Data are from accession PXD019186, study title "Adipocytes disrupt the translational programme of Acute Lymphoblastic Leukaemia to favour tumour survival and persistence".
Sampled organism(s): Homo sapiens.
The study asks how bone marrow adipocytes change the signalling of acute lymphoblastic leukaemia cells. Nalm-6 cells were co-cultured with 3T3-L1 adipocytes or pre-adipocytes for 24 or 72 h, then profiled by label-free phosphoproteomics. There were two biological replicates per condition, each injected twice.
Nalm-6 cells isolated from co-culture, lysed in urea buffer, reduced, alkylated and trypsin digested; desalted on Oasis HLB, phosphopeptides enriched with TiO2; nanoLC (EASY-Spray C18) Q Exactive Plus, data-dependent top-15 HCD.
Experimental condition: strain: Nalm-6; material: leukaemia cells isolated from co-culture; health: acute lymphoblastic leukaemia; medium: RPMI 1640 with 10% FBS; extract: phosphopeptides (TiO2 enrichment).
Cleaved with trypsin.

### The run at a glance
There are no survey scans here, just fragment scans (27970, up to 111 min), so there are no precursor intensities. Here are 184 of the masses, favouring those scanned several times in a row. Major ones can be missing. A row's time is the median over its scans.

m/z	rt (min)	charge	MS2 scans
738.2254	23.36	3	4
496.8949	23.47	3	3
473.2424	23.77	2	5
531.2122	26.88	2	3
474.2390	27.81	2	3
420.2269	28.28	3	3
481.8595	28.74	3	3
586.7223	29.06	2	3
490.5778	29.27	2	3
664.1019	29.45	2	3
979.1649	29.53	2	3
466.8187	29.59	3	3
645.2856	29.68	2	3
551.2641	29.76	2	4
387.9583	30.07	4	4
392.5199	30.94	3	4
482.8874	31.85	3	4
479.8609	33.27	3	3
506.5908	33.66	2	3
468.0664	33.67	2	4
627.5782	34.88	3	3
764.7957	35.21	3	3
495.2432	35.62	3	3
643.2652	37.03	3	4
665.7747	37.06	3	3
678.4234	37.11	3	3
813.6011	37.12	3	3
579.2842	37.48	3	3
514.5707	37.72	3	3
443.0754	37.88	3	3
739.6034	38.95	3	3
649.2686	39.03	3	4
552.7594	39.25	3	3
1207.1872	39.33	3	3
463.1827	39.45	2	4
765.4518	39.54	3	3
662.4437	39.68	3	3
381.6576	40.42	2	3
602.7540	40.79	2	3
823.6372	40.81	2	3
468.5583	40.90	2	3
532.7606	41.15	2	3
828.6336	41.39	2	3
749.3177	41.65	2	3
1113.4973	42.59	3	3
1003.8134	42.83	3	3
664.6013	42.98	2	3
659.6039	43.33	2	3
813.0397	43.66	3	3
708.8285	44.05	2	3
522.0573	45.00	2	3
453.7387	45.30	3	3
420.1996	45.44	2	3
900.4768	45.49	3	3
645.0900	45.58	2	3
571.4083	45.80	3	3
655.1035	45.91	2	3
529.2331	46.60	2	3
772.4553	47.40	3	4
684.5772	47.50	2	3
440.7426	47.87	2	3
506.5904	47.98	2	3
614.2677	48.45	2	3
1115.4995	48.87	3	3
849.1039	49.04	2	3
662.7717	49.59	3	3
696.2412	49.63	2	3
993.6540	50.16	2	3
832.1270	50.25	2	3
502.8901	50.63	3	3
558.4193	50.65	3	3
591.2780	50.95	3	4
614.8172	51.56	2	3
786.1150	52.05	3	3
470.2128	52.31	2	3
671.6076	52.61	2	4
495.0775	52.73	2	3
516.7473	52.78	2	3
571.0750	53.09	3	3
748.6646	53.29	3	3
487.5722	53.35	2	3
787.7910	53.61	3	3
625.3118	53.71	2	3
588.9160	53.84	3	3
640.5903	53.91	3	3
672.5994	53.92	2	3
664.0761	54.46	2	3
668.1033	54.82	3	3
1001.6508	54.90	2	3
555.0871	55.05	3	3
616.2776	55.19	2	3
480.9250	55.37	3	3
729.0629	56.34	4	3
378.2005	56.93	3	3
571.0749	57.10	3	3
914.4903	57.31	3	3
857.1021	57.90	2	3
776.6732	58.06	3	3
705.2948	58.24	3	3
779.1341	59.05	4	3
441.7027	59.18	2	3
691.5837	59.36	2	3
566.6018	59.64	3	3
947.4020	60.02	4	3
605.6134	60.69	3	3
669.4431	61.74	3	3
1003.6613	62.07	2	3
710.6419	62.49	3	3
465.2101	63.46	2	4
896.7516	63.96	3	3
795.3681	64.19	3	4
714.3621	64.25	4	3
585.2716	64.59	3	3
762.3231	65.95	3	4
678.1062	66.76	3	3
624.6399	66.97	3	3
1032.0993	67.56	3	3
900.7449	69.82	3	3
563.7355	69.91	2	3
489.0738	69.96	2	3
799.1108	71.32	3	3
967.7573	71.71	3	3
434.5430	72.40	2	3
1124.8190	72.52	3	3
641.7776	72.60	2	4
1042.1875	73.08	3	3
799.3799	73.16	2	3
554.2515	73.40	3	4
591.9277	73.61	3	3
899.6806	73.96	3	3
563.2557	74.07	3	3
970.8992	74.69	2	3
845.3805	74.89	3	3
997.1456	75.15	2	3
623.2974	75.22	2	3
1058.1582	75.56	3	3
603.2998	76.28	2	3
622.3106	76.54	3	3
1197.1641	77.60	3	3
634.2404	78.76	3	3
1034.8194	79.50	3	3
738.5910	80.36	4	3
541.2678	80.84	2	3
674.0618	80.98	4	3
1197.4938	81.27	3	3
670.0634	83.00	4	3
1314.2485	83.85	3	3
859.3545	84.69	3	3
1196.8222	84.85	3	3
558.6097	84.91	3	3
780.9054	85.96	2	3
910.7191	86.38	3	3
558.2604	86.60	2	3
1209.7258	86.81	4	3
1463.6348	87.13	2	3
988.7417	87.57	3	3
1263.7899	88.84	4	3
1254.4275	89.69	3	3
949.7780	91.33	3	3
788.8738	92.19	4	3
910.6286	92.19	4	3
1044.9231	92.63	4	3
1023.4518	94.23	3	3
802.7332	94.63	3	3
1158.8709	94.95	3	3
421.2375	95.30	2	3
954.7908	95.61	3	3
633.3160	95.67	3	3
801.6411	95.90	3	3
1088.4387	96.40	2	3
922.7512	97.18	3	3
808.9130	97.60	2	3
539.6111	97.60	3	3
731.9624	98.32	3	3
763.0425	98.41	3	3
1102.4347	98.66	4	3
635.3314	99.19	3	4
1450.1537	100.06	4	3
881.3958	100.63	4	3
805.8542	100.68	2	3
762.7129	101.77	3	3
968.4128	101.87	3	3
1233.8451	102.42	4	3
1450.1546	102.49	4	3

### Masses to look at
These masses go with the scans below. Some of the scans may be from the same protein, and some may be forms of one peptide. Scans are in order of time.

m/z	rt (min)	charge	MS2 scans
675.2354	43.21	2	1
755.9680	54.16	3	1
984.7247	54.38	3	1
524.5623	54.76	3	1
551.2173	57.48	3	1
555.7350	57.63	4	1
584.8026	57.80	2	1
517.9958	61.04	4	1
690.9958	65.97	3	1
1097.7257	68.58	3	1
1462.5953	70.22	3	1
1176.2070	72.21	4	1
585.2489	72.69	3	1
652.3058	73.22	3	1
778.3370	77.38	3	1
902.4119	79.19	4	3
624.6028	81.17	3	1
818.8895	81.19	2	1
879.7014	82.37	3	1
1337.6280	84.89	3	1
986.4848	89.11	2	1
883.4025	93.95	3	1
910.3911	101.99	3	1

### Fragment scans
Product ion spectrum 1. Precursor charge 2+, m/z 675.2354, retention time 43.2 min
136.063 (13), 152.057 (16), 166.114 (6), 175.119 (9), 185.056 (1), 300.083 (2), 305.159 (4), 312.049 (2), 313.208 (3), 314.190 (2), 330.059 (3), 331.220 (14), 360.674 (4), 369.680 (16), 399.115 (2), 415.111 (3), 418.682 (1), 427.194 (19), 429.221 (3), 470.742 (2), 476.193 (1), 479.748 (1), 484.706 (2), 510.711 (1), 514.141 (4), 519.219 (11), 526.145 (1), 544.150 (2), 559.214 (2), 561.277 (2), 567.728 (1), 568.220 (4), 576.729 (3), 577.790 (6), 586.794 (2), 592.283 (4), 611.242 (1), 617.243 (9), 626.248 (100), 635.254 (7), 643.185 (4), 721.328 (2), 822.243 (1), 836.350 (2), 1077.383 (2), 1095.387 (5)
Explained peaks: y1 (175.12), y2-H2O (313.21), y2-NH3 (314.19), y2 (331.22), y5-H2O++ (360.67), y5++ (369.68), b4-H3PO4 (399.12), y6-NH3++ (418.68), y6++ (427.19), y3-NH3 (429.22), y7-NH3++ (476.19), y7++ (484.71), b5-H3PO4 (514.14), y8-H3PO4++ (519.22), y9-H3PO4++ (576.73), y4-NH3 (592.28), parent-H3PO4++ (626.25), b6-H3PO4 (643.19), y5-NH3 (721.33), y6-NH3 (836.35), b9-H3PO4 (1077.38)
Leading candidate: (ac)-GDS(ph)DDEYDRR, 99%
Protein: Serrate RNA effector molecule homolog (SRRT, Q9BXP5)

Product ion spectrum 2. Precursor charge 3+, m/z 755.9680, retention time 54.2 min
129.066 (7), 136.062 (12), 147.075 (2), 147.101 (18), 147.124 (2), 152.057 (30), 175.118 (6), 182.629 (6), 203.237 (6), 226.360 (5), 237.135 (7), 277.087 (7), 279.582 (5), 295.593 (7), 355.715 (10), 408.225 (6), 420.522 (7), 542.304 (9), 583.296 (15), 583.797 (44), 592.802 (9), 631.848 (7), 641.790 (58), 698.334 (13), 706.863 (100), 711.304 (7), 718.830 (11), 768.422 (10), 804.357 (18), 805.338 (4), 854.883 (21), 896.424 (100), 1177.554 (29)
Explained peaks: y1 (175.12), y5 (698.33), y12++ (718.83), y14++ (804.36), y15++ (854.88), y7 (896.42), y10 (1177.55)
Leading candidate: S(ph)STSDTGNC(cam)VSGHPTMTQYR, 25%; else SS(ph)TSDTGNC(cam)VSGHPTMTQYR, 25%; else SSTS(ph)DTGNC(cam)VSGHPTMTQYR, 20%; else SST(ph)SDTGNC(cam)VSGHPTMTQYR, 15%
Localization is not certain.
Protein: ELL-associated factor 2 (EAF2, Q96CJ1)

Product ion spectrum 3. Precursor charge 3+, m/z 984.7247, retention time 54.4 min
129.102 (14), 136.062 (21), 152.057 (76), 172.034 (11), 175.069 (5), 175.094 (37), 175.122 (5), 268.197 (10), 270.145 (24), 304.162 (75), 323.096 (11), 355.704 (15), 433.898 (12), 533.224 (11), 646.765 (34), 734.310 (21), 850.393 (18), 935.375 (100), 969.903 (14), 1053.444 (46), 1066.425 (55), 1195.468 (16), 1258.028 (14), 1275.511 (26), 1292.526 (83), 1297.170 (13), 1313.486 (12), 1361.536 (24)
Explained peaks: b2 (175.07), y1 (175.12), b3-H2O (270.15), y2 (304.16), y4 (533.22), y11++ (646.77), y6 (734.31), y8 (935.38), y9 (1066.43), y10 (1195.47), y11-NH3 (1275.51), y11 (1292.53), y12-H3PO4 (1361.54)
Leading candidate: SSLSNNEC(cam)GSLDKTS(ph)PEMSNSNNDER, 65%; else SSLSNNEC(cam)GS(ph)LDKTSPEMSNSNNDER, 10%; else SSLS(ph)NNEC(cam)GSLDKTSPEMSNSNNDER, 5%; else something unlisted, 20%
Localization is not certain.
Protein: Telomere-associated protein RIF1 (RIF1, Q5UIP0), if the peptide is right

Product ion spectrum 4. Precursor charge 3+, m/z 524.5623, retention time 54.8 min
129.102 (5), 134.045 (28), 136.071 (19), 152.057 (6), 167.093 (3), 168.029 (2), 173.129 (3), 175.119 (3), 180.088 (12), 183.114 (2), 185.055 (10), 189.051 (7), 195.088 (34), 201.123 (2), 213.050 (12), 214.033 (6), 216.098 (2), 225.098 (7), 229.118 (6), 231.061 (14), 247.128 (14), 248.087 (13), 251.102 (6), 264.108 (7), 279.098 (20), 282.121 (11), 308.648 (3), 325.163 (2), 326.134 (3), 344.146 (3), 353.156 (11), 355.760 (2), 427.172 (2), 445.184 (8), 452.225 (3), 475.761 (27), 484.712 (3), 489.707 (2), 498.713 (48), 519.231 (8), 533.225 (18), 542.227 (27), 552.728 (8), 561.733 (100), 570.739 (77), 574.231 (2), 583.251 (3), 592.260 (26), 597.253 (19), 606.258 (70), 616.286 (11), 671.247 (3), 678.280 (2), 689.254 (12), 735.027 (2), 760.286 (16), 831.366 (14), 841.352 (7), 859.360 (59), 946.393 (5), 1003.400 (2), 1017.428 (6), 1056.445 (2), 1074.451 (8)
Explained peaks: y1 (134.05), a2 (167.09), b2 (195.09), int SGA (216.10), int HS (225.10), y2-NH3 (231.06), y2 (248.09), int SY (251.10), b3-H2O (264.11), b3 (282.12), y3-NH3 (344.15), int HSGA (353.16), b4-H2O (427.17), b4 (445.18), b9-H2O++ (489.71), b9++ (498.71), b10-H2O++ (533.23), b10++ (542.23), b11-H2O++ (561.73), b11++ (570.74), b5 (574.23), b12-H2O++ (597.25), b12++ (606.26), b6-H2O (671.25), b6 (689.25), b7 (760.29), a8 (831.37), b8-H2O (841.35), b8 (859.36)
Leading candidate: HGSYEDAVHSGALND, 99%
Protein: T-complex protein 1 subunit alpha (TCP1, P17987)

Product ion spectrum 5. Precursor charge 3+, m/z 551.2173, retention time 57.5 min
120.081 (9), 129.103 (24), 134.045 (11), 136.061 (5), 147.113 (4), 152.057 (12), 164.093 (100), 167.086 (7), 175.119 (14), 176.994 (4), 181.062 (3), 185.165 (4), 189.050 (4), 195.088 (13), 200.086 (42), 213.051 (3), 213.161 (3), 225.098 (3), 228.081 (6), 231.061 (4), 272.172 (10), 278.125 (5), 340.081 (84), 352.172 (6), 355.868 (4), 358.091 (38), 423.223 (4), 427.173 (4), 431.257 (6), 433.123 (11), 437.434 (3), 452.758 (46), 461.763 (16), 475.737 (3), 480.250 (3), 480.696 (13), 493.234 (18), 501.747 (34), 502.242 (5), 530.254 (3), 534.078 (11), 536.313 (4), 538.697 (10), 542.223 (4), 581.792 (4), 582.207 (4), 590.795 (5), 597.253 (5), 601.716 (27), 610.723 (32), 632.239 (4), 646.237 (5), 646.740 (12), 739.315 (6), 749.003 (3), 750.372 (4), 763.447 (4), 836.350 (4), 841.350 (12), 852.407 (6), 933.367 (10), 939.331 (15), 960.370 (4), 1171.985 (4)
Against scan 4, this peptide measures about 79.97 Da heavier. Recurring here: that scan's b2 and y1. Shifted by that mass, divided by the ion's charge: scan 4's b8 to 939.33, b9++ to 538.70, b10++ to 582.21, b11++ to 610.72, b12++ to 646.24.
Explained peaks: y1 (134.05), b2 (195.09), y2-NH3 (231.06), b4-H3PO4 (427.17), b9++ (538.70), b10++ (582.21), b12-H3PO4++ (597.25), b11-H2O++ (601.72), b11++ (610.72), b12++ (646.24), b8-H3PO4 (841.35), b8 (939.33)
Leading candidate: HGS(ph)YEDAVHSGALND, 98%
Protein: T-complex protein 1 subunit alpha (TCP1, P17987)

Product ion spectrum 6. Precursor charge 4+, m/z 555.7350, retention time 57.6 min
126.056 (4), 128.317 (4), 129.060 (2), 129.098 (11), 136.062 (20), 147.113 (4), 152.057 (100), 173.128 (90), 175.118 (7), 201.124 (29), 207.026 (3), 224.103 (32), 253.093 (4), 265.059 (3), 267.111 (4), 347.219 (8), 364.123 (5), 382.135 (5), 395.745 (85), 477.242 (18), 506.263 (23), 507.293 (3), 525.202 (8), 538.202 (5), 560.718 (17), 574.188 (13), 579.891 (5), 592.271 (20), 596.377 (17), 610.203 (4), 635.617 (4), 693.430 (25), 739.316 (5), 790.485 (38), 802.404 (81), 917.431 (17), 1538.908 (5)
Explained peaks: a2 (173.13), y1 (175.12), b2 (201.12), int DEH-H2O (364.12), int DEH (382.14), y4 (477.24), y5 (592.27), y7 (802.40), y8 (917.43)
Leading candidate: SLAPDRS(ph)DDEHDPLDNTSR, 85%; else something unlisted, 15%
Protein: Unconventional myosin-XVIIIa (MYO18A, Q92614)

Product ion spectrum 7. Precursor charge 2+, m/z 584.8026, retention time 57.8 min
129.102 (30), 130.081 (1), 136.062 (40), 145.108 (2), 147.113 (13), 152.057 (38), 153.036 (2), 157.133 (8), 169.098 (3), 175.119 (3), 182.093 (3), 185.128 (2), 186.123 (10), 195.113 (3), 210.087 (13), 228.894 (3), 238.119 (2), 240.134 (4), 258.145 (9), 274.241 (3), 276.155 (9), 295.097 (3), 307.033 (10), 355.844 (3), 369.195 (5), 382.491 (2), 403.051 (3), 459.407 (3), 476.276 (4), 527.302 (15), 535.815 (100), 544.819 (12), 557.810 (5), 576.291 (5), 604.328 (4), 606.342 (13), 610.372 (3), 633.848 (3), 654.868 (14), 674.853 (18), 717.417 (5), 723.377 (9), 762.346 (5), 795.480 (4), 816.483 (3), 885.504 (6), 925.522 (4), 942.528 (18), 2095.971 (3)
Explained peaks: y1-H2O (129.10), y1 (147.11), b2-NH3 (169.10), b2 (186.12), y2-H2O (258.15), y2 (276.16), y4 (476.28), parent-H3PO4++ (535.82), parent-NH3++ (576.29), y5 (604.33), y6 (717.42), b7-H2O (762.35), b8-H3PO4 (795.48), y7 (816.48), y8-H3PO4 (885.50), y9-H3PO4 (942.53)
Leading candidate: KGS(ph)VLQSIEK, 99%
Protein: Ligand-dependent nuclear receptor-interacting factor 1 (LRIF1, Q5T3J3)

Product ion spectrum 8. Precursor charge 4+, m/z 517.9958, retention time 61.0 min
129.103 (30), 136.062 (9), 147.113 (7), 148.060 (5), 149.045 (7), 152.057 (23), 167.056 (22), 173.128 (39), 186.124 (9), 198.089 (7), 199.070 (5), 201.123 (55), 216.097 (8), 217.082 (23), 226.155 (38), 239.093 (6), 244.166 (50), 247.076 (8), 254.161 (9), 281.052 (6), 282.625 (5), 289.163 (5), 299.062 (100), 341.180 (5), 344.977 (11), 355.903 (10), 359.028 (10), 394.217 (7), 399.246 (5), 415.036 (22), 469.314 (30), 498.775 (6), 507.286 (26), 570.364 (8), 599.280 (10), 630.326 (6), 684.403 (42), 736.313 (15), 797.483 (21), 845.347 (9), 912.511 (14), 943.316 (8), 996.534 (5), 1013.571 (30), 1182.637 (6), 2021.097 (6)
Explained peaks: y1-H2O (129.10), y1 (147.11), b2 (186.12), y2-H2O (226.16), y2 (244.17), y7++ (399.25), y4 (469.31), y9-NH3++ (498.78), y9++ (507.29), y5 (570.36), b6-H3PO4 (599.28), y6 (684.40), y7 (797.48), b8-H3PO4 (845.35), y8 (912.51), b8 (943.32), y9-NH3 (996.53), y9 (1013.57)
Leading candidate: GKS(ph)ESQMDITDINTPKPK, 50%; else GKSES(ph)QMDITDINTPKPK, 50%
Localization is not certain.
Protein: Neprilysin (MME, P08473)

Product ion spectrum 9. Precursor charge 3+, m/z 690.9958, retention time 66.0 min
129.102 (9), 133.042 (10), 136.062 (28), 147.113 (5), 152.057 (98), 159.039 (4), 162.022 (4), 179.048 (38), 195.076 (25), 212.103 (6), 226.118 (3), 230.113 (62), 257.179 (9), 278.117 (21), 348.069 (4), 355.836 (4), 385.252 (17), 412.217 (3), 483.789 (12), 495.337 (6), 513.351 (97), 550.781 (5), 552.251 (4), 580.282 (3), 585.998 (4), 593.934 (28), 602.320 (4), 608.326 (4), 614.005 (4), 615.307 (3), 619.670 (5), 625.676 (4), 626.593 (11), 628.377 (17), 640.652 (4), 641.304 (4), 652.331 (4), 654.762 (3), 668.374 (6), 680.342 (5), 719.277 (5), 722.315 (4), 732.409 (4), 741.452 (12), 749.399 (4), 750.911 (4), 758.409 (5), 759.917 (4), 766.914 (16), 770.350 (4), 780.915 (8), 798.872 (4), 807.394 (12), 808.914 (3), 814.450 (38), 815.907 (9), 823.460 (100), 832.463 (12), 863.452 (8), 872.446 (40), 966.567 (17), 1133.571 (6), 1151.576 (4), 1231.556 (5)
Explained peaks: y1-H2O (129.10), y1 (147.11), b2-H2O (212.10), b2 (230.11), y4++ (257.18), b4-H3PO4 (412.22), y8++ (483.79), y4-H2O (495.34), y4 (513.35), y5 (628.38), y12-H3PO4++ (668.37), y11-NH3++ (680.34), y13-H3PO4++ (732.41), y14-H3PO4++ (815.91), y15-H3PO4++ (872.45), y8 (966.57), y9 (1133.57)
Leading candidate: TQLS(ph)QGRSS(ph)PQLDPLRK, 90%; else TQLS(ph)QGRS(ph)SPQLDPLRK, 5%
Localization is not certain.
Protein: Protein LSM14 homolog A (LSM14A, Q8ND56)

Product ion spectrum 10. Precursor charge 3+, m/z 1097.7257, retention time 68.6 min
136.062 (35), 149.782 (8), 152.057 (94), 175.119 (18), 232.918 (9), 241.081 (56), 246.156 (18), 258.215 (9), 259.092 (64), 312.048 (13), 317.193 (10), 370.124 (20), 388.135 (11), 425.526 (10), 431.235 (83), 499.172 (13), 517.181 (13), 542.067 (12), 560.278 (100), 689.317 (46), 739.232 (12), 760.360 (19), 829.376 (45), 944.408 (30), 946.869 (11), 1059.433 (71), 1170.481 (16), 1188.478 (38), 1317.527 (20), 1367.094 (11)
Explained peaks: y1 (175.12), int EE-H2O (241.08), y2 (246.16), int EE (259.09), y3 (317.19), int EEE-H2O (370.12), int EEE (388.14), y5 (431.24), int EEEE (517.18), y6 (560.28), y7 (689.32), y8 (760.36), y9-H3PO4 (829.38), y10-H3PO4 (944.41), y11-H3PO4 (1059.43), y12-H3PO4 (1188.48), y13-H3PO4 (1317.53)
Leading candidate: GDEEGLGGEEEEEEEEEEEDDS(ph)AEEGGAAR, 90%
Protein: Lysine-specific demethylase 2A (KDM2A, Q9Y2K7)

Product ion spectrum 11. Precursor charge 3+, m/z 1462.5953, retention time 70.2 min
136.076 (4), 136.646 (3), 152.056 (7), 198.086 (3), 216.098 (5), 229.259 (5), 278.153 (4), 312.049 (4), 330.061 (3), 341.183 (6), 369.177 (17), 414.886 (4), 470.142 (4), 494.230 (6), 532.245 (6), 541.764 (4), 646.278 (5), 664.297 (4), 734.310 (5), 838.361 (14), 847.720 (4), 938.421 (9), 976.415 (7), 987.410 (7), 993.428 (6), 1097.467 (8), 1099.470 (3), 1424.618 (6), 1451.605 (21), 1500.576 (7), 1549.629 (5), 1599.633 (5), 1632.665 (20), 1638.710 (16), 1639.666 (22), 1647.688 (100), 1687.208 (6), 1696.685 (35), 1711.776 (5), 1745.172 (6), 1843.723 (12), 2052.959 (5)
Explained peaks: imm Y (136.08), b2-H2O (198.09), b2 (216.10), y2 (278.15), b4-NH3 (369.18), y4 (494.23), b5-NH3 (532.25), b6-H2O (646.28), b6 (664.30), b7-NH3 (734.31), y7 (838.36), b9-NH3 (976.42), b9 (993.43), y14 (1632.67), y28-H2O++ (1639.67)
Leading candidate: QSGLYDSQNPPTVNNC(cam)AQDRES(ph)PDGSYTEEQSQESEMK, 50%; else something unlisted, 50%
Protein: Formin-binding protein 1 (FNBP1, Q96RU3), if the peptide is right

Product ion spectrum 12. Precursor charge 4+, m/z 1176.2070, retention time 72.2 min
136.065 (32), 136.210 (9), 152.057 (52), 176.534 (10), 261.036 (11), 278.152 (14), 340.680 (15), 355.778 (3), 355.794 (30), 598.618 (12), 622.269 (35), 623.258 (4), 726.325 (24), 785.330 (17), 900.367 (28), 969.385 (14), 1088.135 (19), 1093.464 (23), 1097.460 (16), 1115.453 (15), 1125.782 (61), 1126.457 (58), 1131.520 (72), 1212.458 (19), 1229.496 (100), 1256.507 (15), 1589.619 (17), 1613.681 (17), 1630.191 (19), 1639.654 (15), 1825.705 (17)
Explained peaks: y2 (278.15), b5 (622.27), y5 (623.26), b6 (785.33), b7 (900.37), b8-H2O (969.39), b9-H2O (1097.46), b9 (1115.45), b10-H3PO4 (1131.52), b10-NH3 (1212.46), b10 (1229.50), y28-H3PO4++ (1639.65)
Leading candidate: RQS(ph)GLYDSQNPPTVNNC(cam)AQDRES(ph)PDGSYTEEQS(ph)QESEMK, 10%; else RQS(ph)GLYDSQNPPTVNNC(cam)AQDRES(ph)PDGSYTEEQSQES(ph)EMK, 10%; else RQS(ph)GLYDSQNPPTVNNC(cam)AQDRES(ph)PDGS(ph)YTEEQSQESEMK, 5%; else something unlisted, 75%
Localization is not certain.
Protein: Formin-binding protein 1 (FNBP1, Q96RU3), if the peptide is right

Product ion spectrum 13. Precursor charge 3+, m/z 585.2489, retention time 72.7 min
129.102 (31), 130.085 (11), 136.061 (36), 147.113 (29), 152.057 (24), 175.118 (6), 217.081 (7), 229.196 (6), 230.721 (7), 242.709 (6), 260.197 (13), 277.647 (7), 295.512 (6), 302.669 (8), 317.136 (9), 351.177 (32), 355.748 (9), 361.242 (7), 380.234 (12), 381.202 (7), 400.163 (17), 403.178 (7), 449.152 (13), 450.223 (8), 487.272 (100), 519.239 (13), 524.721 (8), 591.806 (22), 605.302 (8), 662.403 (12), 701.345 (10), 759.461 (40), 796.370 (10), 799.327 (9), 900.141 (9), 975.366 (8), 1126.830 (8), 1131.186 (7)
Explained peaks: y1-H2O (129.10), y1-NH3 (130.09), y1 (147.11), y2 (260.20), y3 (361.24), y7++ (380.23), b3 (381.20), b7-H3PO4++ (449.15), b4-H3PO4 (450.22), y6 (662.40), y7 (759.46)
Leading candidate: SRHS(ph)S(ph)IS(ph)PSTLTLK, 75%; else S(ph)RHSS(ph)IS(ph)PSTLTLK, 15%
Localization is not certain.
Protein: Cyclin-dependent kinase 13 (CDK13, Q14004)

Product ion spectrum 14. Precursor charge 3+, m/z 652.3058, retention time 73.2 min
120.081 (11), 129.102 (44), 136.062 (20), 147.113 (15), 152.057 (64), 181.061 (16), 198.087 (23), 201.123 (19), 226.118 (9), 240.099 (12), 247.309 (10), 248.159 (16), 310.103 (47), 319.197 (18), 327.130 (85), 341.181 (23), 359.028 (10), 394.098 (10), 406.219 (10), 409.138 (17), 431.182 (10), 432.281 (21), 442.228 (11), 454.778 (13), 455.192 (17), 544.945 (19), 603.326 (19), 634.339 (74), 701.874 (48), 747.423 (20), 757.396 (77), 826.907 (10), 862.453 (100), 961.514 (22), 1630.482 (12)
Explained peaks: y1-H2O (129.10), y1 (147.11), b2-H3PO4 (198.09), int TV (201.12), int QP (226.12), y2 (248.16), y3 (319.20), b3-H3PO4 (327.13), int PDK (341.18), y4 (432.28), int PDKT (442.23), b4-H3PO4 (455.19), y6 (634.34), y13++ (701.87), y7 (747.42), y14-NH3++ (757.40), y8 (862.45), y9 (961.51)
Leading candidate: S(ph)QEQPDKTVDISDLATK, 99%
Protein: Histone-lysine N-methyltransferase SETD2 (SETD2, Q9BYW2)

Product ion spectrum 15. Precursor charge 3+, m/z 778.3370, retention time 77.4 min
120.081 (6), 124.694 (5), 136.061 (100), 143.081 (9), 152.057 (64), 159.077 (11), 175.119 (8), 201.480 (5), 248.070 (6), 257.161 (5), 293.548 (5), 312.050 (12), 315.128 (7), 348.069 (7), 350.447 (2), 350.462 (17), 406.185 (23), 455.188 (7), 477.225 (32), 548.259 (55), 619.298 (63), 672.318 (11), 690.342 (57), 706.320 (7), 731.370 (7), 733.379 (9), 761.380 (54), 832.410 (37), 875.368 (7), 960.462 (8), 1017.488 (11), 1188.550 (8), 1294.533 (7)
Explained peaks: imm F (120.08), int AA (143.08), b2 (159.08), y1 (175.12), y3 (406.19), y4 (477.23), y5 (548.26), y6 (619.30), y7 (690.34), y18-H3PO4++ (706.32), y8 (761.38), y9 (832.41), y11 (960.46), y12 (1017.49), y15 (1188.55)
Leading candidate: SAASSSVSFS(ph)PGGGGGGAAAAAAAAC(cam)R, 50%; else SAAS(ph)SSVSFSPGGGGGGAAAAAAAAC(cam)R, 10%; else SAASS(ph)SVSFSPGGGGGGAAAAAAAAC(cam)R, 10%; else SAASSS(ph)VSFSPGGGGGGAAAAAAAAC(cam)R, 10%; else something unlisted, 20%
Localization is not certain.
Protein: Myb/SANT-like DNA-binding domain-containing protein 2 (MSANTD2, Q6P1R3)

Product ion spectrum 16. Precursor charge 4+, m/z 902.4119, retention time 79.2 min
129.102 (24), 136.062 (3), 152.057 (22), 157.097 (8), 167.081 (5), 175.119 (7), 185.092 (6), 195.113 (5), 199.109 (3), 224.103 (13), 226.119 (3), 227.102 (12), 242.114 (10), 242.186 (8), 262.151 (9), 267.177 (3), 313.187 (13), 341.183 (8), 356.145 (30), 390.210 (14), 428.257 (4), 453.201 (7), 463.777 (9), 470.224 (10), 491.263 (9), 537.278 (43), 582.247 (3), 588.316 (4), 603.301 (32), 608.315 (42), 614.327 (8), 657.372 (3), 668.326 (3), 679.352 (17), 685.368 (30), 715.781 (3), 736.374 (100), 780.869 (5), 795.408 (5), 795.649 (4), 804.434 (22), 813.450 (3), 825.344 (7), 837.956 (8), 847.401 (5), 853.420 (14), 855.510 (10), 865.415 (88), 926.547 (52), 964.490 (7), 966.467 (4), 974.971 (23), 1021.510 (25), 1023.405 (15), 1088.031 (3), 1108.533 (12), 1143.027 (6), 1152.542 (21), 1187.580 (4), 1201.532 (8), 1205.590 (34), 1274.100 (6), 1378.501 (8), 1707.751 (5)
Explained peaks: int GV-CO (129.10), int GV (157.10), int PS-H2O (167.08), y1 (175.12), int PS (185.09), int PP (195.11), int PE-CO (199.11), int PSG-H2O (224.10), int PQ (226.12), int PE (227.10), int PSG (242.11), b2 (242.19), y2 (262.15), b5++ (267.18), int PSGV (341.18), int PEE (356.15), y3 (390.21), b8++ (428.26), int PPEE (453.20), b9++ (463.78), int PSGVE (470.22), int PPPQA (491.26), y4 (537.28), int PPPPQA (588.32), y12++ (603.30), y5 (608.32), int PPPPPQ (614.33), y6 (679.35), y7 (736.37), y15++ (780.87), y8-H2O (847.40), b8 (855.51), y8 (865.42), b9 (926.55), y9 (964.49), b18-H3PO4++ (974.97), y10 (1021.51), y11 (1108.53), b21-H3PO4++ (1152.54), y12-H2O (1187.58), b21++ (1201.53), y12 (1205.59), b32-H2O++ (1707.75)
Leading candidate: KLPPPPPQAPPEEENES(ph)EPEEPSGVEGAAFQSR, 99%
Protein: Lysine-specific histone demethylase 1A (KDM1A, O60341)

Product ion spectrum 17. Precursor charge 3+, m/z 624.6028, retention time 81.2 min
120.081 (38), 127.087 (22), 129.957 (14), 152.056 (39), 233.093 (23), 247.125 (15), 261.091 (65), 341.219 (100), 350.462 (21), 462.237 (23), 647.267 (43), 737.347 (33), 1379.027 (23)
Explained peaks: a2 (233.09), b2 (261.09), y3 (341.22), b6 (647.27)
Leading candidate: MEIGDTLSTAEESS(ph)PPK, 30%; else MEIGDTLS(ph)TAEESSPPK, 15%; else MEIGDTLSTAEES(ph)SPPK, 10%; else something unlisted, 45%
Localization is not certain.
Protein: Histone-lysine N-methyltransferase SETD2 (SETD2, Q9BYW2), if the peptide is right

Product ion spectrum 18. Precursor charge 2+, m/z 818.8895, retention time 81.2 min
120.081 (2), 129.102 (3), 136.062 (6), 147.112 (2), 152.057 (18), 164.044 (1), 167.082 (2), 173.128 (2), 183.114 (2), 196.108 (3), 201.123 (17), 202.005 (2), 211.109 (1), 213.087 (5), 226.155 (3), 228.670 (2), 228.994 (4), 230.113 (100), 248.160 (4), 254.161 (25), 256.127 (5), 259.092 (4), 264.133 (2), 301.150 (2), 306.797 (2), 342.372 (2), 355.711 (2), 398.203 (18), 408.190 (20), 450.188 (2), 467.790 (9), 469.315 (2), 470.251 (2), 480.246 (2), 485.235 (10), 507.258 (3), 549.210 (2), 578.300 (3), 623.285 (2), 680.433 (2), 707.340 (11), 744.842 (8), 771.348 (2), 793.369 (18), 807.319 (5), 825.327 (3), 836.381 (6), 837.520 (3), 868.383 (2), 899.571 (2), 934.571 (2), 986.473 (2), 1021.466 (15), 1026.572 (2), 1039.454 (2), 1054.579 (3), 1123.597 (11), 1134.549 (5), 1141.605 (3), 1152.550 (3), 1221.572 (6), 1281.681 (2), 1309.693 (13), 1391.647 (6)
Explained peaks: imm F (120.08), int IS-CO (173.13), int IS-H2O (183.11), int IS (201.12), y2-NH3 (213.09), y2 (230.11), b2 (254.16), int SPA (256.13), y3 (301.15), y4 (398.20), b4-H2O (470.25), y5 (485.24), b7-H2O (825.33), b9 (1039.45), b11-H3PO4 (1141.61), b10 (1152.55), b11-H2O (1221.57), b13-H3PO4 (1309.69)
Leading candidate: RPSFSST(ph)PVISPAPN, 50%; else RPSFSS(ph)TPVISPAPN, 15%; else RPS(ph)FSSTPVISPAPN, 15%; else RPSFS(ph)STPVISPAPN, 10%
Localization is not certain.
Protein: Protein strawberry notch homolog 1 (SBNO1, A3KN83)

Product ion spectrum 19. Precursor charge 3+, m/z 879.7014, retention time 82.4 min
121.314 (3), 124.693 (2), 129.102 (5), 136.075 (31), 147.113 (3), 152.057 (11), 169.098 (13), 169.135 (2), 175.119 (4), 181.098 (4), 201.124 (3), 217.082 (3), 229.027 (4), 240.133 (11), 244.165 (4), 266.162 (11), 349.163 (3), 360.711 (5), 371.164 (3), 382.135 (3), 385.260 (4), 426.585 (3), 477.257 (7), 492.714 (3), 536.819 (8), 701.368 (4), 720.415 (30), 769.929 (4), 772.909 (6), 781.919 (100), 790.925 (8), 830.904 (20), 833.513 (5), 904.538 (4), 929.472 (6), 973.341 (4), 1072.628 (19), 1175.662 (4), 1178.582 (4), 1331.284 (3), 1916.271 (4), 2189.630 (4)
Explained peaks: y1-H2O (129.10), imm Y (136.08), y1 (147.11), a2 (169.14), int PAA (240.13), y2 (244.17), int PNH (349.16), y6++ (360.71), int PNHK (477.26), y10++ (536.82), y6 (720.42), y8 (904.54), b8-H3PO4 (973.34), y10 (1072.63)
Leading candidate: VPS(ph)YDS(ph)FDSEDYPAALPNHKPK, 25%; else VPS(ph)Y(ph)DSFDSEDYPAALPNHKPK, 25%; else VPSY(ph)DS(ph)FDSEDYPAALPNHKPK, 20%; else something unlisted, 30%
Localization is not certain.
Protein: Protein C-ets-1 (ETS1, P14921), if the peptide is right

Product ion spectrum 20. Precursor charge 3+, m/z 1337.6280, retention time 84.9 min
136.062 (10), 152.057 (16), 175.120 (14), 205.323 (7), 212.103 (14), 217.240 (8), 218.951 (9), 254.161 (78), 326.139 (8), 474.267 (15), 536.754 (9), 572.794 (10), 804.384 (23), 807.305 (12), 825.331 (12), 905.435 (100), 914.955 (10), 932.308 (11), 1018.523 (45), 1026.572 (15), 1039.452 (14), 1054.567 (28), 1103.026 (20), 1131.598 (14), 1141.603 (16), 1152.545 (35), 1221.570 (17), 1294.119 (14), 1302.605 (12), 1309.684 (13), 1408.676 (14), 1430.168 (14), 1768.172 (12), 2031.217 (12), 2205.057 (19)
Explained peaks: y1 (175.12), int PN (212.10), b2 (254.16), y4 (474.27), y7 (804.38), b7-H2O (825.33), y8 (905.44), y9 (1018.52), b9 (1039.45), b10-H3PO4 (1054.57), y21++ (1103.03), y10 (1131.60), b11-H3PO4 (1141.60), b10 (1152.55), b11-H2O (1221.57), y25++ (1302.61), b13-H3PO4 (1309.68), y28++ (1430.17), y21 (2205.06)
Leading candidate: RPSFSST(ph)PVISPAPNSTPANSNTNSNSSLITSQDAVER, 30%; else RPSFS(ph)STPVISPAPNSTPANSNTNSNSSLITSQDAVER, 25%; else RPS(ph)FSSTPVISPAPNSTPANSNTNSNSSLITSQDAVER, 20%; else RPSFSS(ph)TPVISPAPNSTPANSNTNSNSSLITSQDAVER, 15%
Localization is not certain.
Protein: Protein strawberry notch homolog 1 (SBNO1, A3KN83)

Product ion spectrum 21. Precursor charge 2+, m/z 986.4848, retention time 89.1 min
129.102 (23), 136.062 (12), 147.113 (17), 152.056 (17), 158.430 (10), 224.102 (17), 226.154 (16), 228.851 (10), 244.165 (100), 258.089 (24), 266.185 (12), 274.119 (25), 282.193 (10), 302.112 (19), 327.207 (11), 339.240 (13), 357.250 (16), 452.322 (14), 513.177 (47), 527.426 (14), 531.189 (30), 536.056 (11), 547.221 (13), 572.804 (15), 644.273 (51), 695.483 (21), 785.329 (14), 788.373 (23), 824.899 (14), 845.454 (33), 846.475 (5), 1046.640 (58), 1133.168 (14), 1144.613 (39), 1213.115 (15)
Explained peaks: y1-H2O (129.10), y1 (147.11), y2-H2O (226.15), y2 (244.17), y3-H2O (339.24), y3 (357.25), int PLKI (452.32), int PC(cam)GSE (531.19), y10++ (572.80), int PC(cam)GSEL (644.27), y6 (695.48), y7-NH3 (845.45), y10-H3PO4 (1046.64), y10 (1144.61)
Leading candidate: (ac)-AAPC(cam)GSELPANS(ph)PLKIPK, 90%
Protein: Myb/SANT-like DNA-binding domain-containing protein 2 (MSANTD2, Q6P1R3)

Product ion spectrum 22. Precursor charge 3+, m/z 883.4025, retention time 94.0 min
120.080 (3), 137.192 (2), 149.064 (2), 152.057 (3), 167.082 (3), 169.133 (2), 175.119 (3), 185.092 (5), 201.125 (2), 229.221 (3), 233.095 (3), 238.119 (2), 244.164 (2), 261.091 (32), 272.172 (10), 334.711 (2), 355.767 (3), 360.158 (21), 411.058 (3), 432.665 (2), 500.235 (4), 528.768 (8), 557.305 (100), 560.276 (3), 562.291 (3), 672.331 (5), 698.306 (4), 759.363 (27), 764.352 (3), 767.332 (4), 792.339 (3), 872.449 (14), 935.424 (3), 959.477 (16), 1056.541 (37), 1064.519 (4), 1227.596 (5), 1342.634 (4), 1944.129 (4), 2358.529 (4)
Explained peaks: int SP-H2O (167.08), y1 (175.12), int SP (185.09), int LS (201.13), a2 (233.10), b2 (261.09), y2 (272.17), b3 (360.16), int PSLSD (500.24), y10++ (528.77), y5 (557.31), b5 (560.28), y6 (672.33), y7 (759.36), y8 (872.45), y9 (959.48), y10 (1056.54), y12 (1227.60), y13 (1342.63)
Leading candidate: MEVLSPAS(ph)PGGLSDGNPSLSDPSTPR, 80%; else MEVLSPASPGGLS(ph)DGNPSLSDPSTPR, 15%
Localization is not certain.
Protein: Myb/SANT-like DNA-binding domain-containing protein 2 (MSANTD2, Q6P1R3)

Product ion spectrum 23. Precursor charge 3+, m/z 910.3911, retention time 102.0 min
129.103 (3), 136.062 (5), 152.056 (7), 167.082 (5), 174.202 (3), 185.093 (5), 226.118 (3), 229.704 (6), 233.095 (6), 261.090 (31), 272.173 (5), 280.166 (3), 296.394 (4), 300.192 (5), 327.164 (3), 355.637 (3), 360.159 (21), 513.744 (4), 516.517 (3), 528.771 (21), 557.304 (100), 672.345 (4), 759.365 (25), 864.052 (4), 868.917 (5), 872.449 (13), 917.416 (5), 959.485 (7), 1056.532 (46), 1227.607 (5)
Explained peaks: int PS-H2O (167.08), int PS (185.09), a2 (233.10), b2 (261.09), y2 (272.17), b3 (360.16), y10++ (528.77), y5 (557.30), y7 (759.37), y18-NH3++ (868.92), y8 (872.45), y9 (959.49), y10 (1056.53), y12 (1227.61)
Leading candidate: MEVLS(ph)PAS(ph)PGGLSDGNPSLSDPSTPR via the M+1 peak, 40%; else MEVLS(ph)PASPGGLS(ph)DGNPSLSDPSTPR via the M+1 peak, 30%; else MEVLSPAS(ph)PGGLS(ph)DGNPSLSDPSTPR via the M+1 peak, 15%
Localization is not certain.
Protein: Myb/SANT-like DNA-binding domain-containing protein 2 (MSANTD2, Q6P1R3)

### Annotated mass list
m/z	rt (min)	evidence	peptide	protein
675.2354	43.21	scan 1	(ac)-GDS(ph)DDEYDRR	SRRT
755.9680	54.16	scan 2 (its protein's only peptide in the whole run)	S(ph)STSDTGNC(cam)VSGHPTMTQYR (site uncertain)	EAF2 (rests on one peptide)
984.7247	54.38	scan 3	SSLSNNEC(cam)GSLDKTS(ph)PEMSNSNNDER (uncertain)	RIF1, if the peptide is right
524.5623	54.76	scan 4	HGSYEDAVHSGALND	TCP1
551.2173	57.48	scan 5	HGS(ph)YEDAVHSGALND	TCP1
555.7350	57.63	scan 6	SLAPDRS(ph)DDEHDPLDNTSR	MYO18A
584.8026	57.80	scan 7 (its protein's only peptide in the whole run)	KGS(ph)VLQSIEK	LRIF1 (rests on one peptide)
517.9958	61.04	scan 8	GKS(ph)ESQMDITDINTPKPK (site uncertain)	MME
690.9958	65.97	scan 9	TQLS(ph)QGRSS(ph)PQLDPLRK (site uncertain)	LSM14A
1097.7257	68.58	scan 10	GDEEGLGGEEEEEEEEEEEDDS(ph)AEEGGAAR	KDM2A
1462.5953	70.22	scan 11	QSGLYDSQNPPTVNNC(cam)AQDRES(ph)PDGSYTEEQSQESEMK (only a guess)	FNBP1, if the peptide is right
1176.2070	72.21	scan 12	RQS(ph)GLYDSQNPPTVNNC(cam)AQDRES(ph)PDGSYTEEQS(ph)QESEMK (only a guess)	FNBP1, if the peptide is right
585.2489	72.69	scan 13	SRHS(ph)S(ph)IS(ph)PSTLTLK (site uncertain)	CDK13
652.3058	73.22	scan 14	S(ph)QEQPDKTVDISDLATK	SETD2
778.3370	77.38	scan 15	SAASSSVSFS(ph)PGGGGGGAAAAAAAAC(cam)R (site uncertain)	MSANTD2
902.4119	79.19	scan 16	KLPPPPPQAPPEEENES(ph)EPEEPSGVEGAAFQSR	KDM1A
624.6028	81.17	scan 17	MEIGDTLSTAEESS(ph)PPK (only a guess)	SETD2, if the peptide is right
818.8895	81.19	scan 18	RPSFSST(ph)PVISPAPN (site uncertain)	SBNO1
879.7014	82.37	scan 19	VPS(ph)YDS(ph)FDSEDYPAALPNHKPK (only a guess)	ETS1, if the peptide is right
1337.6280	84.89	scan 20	RPSFSST(ph)PVISPAPNSTPANSNTNSNSSLITSQDAVER (site uncertain)	SBNO1
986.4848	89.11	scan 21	(ac)-AAPC(cam)GSELPANS(ph)PLKIPK	MSANTD2
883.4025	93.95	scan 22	MEVLSPAS(ph)PGGLSDGNPSLSDPSTPR (site uncertain)	MSANTD2
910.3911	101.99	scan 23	MEVLS(ph)PAS(ph)PGGLSDGNPSLSDPSTPR via the M+1 peak (site uncertain)	MSANTD2

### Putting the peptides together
- Scans 15, 21, 22 and 23: 3 peptides of Myb/SANT-like DNA-binding domain-containing protein 2 (MSANTD2, Q6P1R3). These scans cover residues 2-45 and 74-100 of its 559 residues.
- Scans 18 and 20: 2 peptides of Protein strawberry notch homolog 1 (SBNO1, A3KN83). These scans cover residues 813-850 of its 1393 residues.